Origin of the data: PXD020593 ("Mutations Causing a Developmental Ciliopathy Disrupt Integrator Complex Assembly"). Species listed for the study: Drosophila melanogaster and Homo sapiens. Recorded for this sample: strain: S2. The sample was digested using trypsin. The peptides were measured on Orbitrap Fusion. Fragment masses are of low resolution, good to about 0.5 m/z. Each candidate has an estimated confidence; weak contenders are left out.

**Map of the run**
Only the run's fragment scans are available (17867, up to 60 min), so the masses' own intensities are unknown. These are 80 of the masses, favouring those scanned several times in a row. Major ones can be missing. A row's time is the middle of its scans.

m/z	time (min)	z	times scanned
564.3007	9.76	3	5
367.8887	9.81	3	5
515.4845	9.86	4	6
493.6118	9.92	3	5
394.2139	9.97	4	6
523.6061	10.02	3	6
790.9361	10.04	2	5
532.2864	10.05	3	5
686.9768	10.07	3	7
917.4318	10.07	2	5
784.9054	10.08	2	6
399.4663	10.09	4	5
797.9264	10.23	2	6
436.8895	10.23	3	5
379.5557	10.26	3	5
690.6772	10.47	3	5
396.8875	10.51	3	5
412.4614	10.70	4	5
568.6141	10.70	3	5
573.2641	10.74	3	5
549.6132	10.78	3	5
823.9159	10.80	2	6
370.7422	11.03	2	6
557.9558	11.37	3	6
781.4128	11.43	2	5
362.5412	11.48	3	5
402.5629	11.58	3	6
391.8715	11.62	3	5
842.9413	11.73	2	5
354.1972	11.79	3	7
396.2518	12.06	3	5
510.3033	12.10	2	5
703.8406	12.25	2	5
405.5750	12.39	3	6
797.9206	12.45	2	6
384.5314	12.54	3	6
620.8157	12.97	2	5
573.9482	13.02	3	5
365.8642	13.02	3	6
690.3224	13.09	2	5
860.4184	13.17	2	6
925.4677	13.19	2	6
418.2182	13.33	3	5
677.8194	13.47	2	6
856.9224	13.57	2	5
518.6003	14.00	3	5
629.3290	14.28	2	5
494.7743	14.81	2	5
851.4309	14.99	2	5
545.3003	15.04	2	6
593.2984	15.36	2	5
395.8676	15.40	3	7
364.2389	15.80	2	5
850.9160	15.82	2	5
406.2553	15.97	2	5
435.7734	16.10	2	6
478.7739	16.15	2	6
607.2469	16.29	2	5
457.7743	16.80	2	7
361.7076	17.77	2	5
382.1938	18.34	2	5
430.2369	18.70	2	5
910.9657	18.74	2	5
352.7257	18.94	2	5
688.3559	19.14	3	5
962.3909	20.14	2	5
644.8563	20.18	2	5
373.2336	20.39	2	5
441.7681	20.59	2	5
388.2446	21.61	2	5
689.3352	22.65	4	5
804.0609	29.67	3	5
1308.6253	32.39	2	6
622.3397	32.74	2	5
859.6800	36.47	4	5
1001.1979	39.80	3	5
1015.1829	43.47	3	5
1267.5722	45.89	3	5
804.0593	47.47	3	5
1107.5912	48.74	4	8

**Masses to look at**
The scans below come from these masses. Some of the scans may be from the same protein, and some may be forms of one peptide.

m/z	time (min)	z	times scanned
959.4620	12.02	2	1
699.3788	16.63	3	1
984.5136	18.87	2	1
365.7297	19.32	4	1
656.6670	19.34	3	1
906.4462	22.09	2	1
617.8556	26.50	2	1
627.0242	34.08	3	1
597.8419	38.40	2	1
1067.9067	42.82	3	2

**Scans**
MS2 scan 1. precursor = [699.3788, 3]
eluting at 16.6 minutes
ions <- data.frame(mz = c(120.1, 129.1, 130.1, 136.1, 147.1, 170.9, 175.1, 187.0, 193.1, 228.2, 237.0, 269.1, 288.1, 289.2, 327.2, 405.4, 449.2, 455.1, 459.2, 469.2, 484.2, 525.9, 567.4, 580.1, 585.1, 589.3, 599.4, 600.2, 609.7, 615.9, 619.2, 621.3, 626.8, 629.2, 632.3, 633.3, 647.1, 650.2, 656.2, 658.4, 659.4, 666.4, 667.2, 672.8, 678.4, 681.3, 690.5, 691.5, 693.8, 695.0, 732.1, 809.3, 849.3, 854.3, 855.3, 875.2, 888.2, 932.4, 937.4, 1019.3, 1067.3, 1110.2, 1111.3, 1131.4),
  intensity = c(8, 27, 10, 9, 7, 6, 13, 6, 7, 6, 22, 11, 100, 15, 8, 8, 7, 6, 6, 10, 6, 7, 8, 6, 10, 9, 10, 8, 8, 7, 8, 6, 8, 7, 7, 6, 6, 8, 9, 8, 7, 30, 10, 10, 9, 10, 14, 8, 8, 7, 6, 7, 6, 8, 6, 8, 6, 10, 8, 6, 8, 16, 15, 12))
Top hit: KAHVMEIQLNGGSIEDKVK (90%)
Source protein: Large ribosomal subunit protein uL3 (RpL3, O16797)
Fragment assignments: 147.1 y1, 932.4 y9, 567.4 b5, 809.3 b7, 405.4 b7^2+, 937.4 b8, 469.2 b8^2+, 525.9 b9^2+, 129.1 y1-H2O, 228.2 y2-H2O, 678.4 b6-H2O

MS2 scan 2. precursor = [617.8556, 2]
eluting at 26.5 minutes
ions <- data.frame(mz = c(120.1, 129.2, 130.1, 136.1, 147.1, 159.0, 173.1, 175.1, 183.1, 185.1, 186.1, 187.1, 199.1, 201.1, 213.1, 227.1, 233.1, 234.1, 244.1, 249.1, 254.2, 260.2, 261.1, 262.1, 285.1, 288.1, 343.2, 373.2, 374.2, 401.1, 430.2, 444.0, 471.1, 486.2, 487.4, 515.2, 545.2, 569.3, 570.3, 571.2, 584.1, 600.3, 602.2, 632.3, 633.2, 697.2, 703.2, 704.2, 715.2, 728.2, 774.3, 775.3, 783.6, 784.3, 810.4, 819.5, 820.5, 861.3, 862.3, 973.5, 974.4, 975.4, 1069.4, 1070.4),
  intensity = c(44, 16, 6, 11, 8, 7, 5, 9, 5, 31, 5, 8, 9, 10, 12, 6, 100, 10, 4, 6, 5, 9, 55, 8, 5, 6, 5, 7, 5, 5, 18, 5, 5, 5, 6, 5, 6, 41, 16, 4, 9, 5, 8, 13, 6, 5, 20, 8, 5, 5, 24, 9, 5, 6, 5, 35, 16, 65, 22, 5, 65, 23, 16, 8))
Top hit: FIISAASDGLLK (99%)
Source protein: LD47550p (Dmel\CG1671, Q7JQT9)
Fragment assignments: 147.1 y1, 260.2 y2, 373.2 y3, 430.2 y4, 545.2 y5, 632.3 y6, 703.2 y7, 774.3 y8, 861.3 y9, 974.4 y10, 261.1 b2, 515.2 b5-NH3, 233.1 a2, 633.2 y6 isotope, 704.2 y7 isotope, 775.3 y8 isotope

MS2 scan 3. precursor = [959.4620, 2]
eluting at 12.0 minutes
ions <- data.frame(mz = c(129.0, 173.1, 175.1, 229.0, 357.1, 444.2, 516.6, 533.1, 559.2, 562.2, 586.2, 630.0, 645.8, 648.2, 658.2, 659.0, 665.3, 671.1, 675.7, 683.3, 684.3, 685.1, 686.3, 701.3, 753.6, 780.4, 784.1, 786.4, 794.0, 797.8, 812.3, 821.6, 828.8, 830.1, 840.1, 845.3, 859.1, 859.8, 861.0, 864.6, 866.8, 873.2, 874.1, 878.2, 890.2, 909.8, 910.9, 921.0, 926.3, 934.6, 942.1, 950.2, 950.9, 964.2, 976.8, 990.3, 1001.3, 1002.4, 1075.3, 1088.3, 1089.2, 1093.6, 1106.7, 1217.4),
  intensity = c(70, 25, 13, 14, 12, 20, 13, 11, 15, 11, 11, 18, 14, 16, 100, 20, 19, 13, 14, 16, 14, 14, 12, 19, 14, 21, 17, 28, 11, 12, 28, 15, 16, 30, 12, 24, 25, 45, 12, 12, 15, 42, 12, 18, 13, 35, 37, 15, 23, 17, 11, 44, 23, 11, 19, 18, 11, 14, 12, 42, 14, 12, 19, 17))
Top hit: SLKDDAAESQSQPETGVR (99%)
Source protein: FI03862p (CG4806-RA, B5RJM2)
Fragment assignments: 175.1 y1, 658.2 y6, 786.4 y7, 873.2 y8, 1001.3 y9, 1088.3 y10, 1217.4 y11, 859.8 y16^2+, 444.2 b4, 559.2 b5, 701.3 b7, 830.1 b8, 683.3 b7-H2O, 812.3 b8-H2O, 173.1 a2, 950.2 parent-H2O^2+, 874.1 y8 isotope, 1089.2 y10 isotope

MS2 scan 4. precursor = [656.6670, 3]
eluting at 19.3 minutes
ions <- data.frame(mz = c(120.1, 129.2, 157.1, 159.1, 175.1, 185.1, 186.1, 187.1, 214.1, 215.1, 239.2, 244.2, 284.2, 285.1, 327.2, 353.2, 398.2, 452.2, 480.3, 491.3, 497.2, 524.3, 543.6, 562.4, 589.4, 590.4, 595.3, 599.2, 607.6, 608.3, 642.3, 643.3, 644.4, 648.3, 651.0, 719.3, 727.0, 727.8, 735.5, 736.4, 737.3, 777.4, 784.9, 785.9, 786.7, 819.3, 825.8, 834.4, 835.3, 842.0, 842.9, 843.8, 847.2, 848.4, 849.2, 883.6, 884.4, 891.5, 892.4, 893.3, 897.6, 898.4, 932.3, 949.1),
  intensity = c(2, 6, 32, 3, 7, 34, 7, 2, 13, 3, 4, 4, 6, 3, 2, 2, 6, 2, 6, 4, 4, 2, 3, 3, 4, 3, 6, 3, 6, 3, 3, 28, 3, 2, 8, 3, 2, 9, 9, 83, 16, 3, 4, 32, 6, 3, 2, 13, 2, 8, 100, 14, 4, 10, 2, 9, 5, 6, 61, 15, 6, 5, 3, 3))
Top hit: ALVNVWAQHLSEEC[+57.0215]RR (99%)
Source protein: Large ribosomal subunit protein uL3 (RpL3, O16797)
Fragment assignments: 175.1 y1, 491.3 y3, 643.3 y10^2+, 736.4 y11^2+, 785.9 y12^2+, 842.9 y13^2+, 892.4 y14^2+, 949.1 y15^2+, 185.1 b2, 284.2 b3, 398.2 b4, 497.2 b5, 897.6 b15^2+, 883.6 y14-H2O^2+, 480.3 b5-NH3, 157.1 a2 or y1-H2O, 834.4 y13-NH3^2+ or y13-H2O^2+, 159.1 immonium W

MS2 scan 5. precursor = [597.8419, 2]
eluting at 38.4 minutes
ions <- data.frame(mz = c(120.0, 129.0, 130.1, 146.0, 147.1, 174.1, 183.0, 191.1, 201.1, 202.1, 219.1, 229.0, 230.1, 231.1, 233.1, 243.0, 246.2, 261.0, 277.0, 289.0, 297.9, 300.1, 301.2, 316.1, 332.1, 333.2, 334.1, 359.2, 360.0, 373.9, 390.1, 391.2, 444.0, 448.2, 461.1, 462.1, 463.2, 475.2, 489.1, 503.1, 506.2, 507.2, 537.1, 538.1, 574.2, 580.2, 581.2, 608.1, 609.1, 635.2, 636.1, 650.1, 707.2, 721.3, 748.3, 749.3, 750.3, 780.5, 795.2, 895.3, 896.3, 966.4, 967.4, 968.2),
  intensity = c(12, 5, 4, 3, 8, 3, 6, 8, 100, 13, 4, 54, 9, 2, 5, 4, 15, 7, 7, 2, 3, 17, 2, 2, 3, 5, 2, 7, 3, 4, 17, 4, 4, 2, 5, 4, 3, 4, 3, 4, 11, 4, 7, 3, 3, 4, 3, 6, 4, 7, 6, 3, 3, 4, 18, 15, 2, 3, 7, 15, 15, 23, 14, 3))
Top hit: DLAFLEFIVK (99%)
Source protein: LD47550p (Dmel\CG1671, Q7JQT9)
Fragment assignments: 147.1 y1, 246.2 y2, 359.2 y3, 506.2 y4, 635.2 y5, 748.3 y6, 895.3 y7, 966.4 y8, 229.0 b2, 300.1 b3, 129.0 y1-H2O, 489.1 y4-NH3, 201.1 a2, 120.0 immonium F, 507.2 y4 isotope, 967.4 y8 isotope

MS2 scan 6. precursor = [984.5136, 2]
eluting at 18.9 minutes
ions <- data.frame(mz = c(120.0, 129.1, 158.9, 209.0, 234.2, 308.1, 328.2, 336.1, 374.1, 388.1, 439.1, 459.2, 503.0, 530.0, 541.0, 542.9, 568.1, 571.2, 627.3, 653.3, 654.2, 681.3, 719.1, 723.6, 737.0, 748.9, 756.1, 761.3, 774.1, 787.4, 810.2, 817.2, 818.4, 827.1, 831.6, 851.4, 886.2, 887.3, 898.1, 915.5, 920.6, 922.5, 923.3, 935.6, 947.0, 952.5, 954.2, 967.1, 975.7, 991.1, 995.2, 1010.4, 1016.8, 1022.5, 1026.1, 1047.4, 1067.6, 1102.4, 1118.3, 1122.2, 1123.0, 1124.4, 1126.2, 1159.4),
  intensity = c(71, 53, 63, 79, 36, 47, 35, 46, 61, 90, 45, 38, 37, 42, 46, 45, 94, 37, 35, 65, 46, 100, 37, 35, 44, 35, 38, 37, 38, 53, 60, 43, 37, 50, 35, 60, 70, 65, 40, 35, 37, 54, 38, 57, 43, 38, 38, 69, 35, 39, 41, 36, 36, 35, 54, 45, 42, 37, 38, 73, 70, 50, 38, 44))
Top hit: AHVMEIQLNGGSIEDKVK (99%)
Source protein: Large ribosomal subunit protein uL3 (RpL3, O16797)
Fragment assignments: 374.1 y3, 818.4 y7, 209.0 b2, 308.1 b3, 439.1 b4, 568.1 b5, 681.3 b6, 922.5 b8, 975.7 parent-H2O^2+, 923.3 b8 isotope

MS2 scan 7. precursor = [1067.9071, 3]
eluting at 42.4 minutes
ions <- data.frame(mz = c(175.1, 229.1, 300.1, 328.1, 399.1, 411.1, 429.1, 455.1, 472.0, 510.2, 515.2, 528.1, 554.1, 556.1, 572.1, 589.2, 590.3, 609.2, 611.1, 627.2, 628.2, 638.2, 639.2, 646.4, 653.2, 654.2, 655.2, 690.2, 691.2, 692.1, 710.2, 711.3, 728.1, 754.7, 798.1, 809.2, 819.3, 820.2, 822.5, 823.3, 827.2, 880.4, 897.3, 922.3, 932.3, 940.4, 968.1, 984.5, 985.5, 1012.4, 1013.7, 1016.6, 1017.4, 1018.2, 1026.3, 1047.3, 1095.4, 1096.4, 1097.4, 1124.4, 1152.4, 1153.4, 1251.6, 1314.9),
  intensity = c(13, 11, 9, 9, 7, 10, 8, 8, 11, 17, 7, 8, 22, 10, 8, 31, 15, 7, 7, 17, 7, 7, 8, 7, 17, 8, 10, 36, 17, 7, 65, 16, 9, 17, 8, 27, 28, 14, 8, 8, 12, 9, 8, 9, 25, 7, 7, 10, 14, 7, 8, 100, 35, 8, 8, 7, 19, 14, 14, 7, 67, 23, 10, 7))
Top hit: EVVEAVTVLETPPM[+15.9949]IVVGAVGYIETPFGLR (99%)
Source protein: Large ribosomal subunit protein uL3 (RpL3, O16797)
Fragment assignments: 589.2 y5, 690.2 y6, 819.3 y7, 932.3 y8, 1095.4 y9, 1152.4 y10, 1251.6 y11, 968.1 y18^2+, 1016.6 y19^2+, 229.1 b2, 528.1 b5, 627.2 b6, 728.1 b7, 827.2 b8, 940.4 b9, 572.1 y5-NH3, 510.2 b5-H2O, 609.2 b6-H2O, 710.2 b7-H2O, 809.2 b8-H2O, 922.3 b9-H2O, 300.1 a3, 429.1 a4, 328.1 b3 or y3-NH3, 590.3 y5 isotope, 628.2 b6 isotope, 691.2 y6 isotope, 711.3 b7-H2O isotope, 820.2 y7 isotope, 1096.4 y9 isotope, 1153.4 y10 isotope

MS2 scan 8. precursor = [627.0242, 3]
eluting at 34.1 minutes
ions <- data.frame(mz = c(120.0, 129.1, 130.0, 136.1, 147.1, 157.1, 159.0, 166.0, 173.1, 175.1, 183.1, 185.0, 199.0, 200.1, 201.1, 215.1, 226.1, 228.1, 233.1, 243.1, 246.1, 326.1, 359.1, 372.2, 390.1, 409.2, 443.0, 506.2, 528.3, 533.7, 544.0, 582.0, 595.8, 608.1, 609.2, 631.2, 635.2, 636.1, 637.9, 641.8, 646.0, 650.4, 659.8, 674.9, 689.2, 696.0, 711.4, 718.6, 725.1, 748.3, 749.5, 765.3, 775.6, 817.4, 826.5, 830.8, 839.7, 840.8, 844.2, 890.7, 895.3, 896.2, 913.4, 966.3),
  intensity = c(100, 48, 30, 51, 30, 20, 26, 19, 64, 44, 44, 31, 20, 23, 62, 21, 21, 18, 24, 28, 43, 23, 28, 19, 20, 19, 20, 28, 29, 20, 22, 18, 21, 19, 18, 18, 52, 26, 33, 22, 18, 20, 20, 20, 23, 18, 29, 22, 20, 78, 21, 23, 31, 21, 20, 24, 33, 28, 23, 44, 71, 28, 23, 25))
Relative to scan 5, this peptide measures about 684.38 Da heavier. Shared peaks include that scan's y1, y2, y3, y4, y5, y6 and y7. Shifted by that mass: scan 5's b2 to 913.4 (b8 here).
Top hit: VTELNKDLAFLEFIVK (99%)
Source protein: LD47550p (Dmel\CG1671, Q7JQT9)
Fragment assignments: 147.1 y1, 246.1 y2, 359.1 y3, 506.2 y4, 635.2 y5, 748.3 y6, 895.3 y7, 775.6 y13^2+, 839.7 y14^2+, 890.7 y15^2+, 201.1 b2, 443.0 b4, 913.4 b8, 817.4 b14^2+, 129.1 y1-H2O, 228.1 y2-H2O, 183.1 b2-H2O, 173.1 a2, 120.0 immonium F, 636.1 y5 isotope, 749.5 y6 isotope, 896.2 y7 isotope

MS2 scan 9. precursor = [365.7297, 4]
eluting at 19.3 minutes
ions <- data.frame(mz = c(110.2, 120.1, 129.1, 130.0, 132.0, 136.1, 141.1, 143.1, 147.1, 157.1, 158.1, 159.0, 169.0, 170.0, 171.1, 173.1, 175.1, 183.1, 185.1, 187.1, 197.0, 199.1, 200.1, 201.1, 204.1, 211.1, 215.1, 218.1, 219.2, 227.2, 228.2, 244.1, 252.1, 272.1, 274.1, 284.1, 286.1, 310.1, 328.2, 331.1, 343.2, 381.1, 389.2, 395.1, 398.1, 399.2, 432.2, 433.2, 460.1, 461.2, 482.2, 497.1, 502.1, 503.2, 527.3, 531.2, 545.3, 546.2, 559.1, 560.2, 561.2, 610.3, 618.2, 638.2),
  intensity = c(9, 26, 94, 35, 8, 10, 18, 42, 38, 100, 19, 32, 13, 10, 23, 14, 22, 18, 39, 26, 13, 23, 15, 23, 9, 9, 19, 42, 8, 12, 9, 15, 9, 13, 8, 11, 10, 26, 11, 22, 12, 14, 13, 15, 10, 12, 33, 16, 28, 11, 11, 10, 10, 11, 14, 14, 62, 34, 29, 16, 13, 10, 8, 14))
Top hit: VIKPLEGLLVNHK (95%)
Source protein: H/ACA ribonucleoprotein complex subunit 4 (Nop60B, O44081)
Fragment assignments: 147.1 y1, 284.1 y2, 398.1 y3, 497.1 y4, 610.3 y5, 129.1 y1-H2O, 185.1 a2, 110.2 immonium H

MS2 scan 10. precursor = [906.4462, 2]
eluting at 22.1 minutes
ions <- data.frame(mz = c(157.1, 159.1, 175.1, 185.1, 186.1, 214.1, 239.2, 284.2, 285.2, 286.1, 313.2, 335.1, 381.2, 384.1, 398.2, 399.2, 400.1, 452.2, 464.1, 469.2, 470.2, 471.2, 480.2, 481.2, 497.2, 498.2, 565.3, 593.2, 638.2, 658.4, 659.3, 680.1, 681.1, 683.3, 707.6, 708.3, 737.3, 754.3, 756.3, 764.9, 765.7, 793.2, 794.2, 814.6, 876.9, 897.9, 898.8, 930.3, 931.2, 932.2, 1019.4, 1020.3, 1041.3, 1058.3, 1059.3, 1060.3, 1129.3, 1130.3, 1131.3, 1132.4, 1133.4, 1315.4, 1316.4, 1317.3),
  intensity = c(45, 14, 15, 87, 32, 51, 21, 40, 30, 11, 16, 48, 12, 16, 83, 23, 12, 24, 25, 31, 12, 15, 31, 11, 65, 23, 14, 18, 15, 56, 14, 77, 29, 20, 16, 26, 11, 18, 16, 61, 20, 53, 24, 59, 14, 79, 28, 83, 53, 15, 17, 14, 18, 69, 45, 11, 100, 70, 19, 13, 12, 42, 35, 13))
Relative to scan 4, the neutral mass is about 156.10 Da lighter. Recurring here: scan 4's b2, b3, b4, b5 and y1. Shifted by that mass, divided by the ion's charge: that scan's y3 to 335.1 (y2 here), y10^2+ to 565.3 (y9^2+ here), y11^2+ to 658.4 (y10^2+ here), y12^2+ to 708.3 (y11^2+ here), y13^2+ to 764.9 (y12^2+ here).
Top hit: ALVNVWAQHLSEEC[+57.0215]R (99%)
Source protein: Large ribosomal subunit protein uL3 (RpL3, O16797)
Fragment assignments: 175.1 y1, 335.1 y2, 464.1 y3, 593.2 y4, 680.1 y5, 793.2 y6, 930.3 y7, 1058.3 y8, 1129.3 y9, 565.3 y9^2+, 1315.4 y10, 658.4 y10^2+, 708.3 y11^2+, 764.9 y12^2+, 814.6 y13^2+, 185.1 b2, 284.2 b3, 398.2 b4, 497.2 b5, 683.3 b6, 754.3 b7, 1019.4 b9, 381.2 b4-NH3, 480.2 b5-NH3, 737.3 b7-NH3, 469.2 a5, 157.1 a2 or y1-H2O, 159.1 immonium W, 399.2 b4 isotope, 481.2 b5-NH3 isotope, 498.2 b5 isotope, 681.1 y5 isotope, 794.2 y6 isotope, 931.2 y7 isotope, 1020.3 b9 isotope, 1059.3 y8 isotope, 1130.3 y9 isotope, 1316.4 y10 isotope

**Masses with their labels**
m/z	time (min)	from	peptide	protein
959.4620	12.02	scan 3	SLKDDAAESQSQPETGVR	FI03862p (B5RJM2)
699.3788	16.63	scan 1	KAHVMEIQLNGGSIEDKVK	RpL3
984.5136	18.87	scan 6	AHVMEIQLNGGSIEDKVK	RpL3
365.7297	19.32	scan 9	VIKPLEGLLVNHK	Nop60B
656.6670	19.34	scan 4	ALVNVWAQHLSEEC[+57.0215]RR	RpL3
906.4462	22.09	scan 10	ALVNVWAQHLSEEC[+57.0215]R	RpL3
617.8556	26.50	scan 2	FIISAASDGLLK	LD47550p (Q7JQT9)
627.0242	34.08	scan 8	VTELNKDLAFLEFIVK	LD47550p (Q7JQT9)
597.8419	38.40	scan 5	DLAFLEFIVK	LD47550p (Q7JQT9)
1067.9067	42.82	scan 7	EVVEAVTVLETPPM[+15.9949]IVVGAVGYIETPFGLR	RpL3

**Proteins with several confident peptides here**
- Scans 1, 4, 6, 7 and 10: 5 peptides of Large ribosomal subunit protein uL3 (RpL3, O16797). These scans cover residues 71-116 and 177-195 of its 416 residues.
- Scans 2, 5 and 8: 3 peptides of LD47550p (Dmel\CG1671, Q7JQT9). These scans cover residues 575-586 and 770-785 of its 787 residues.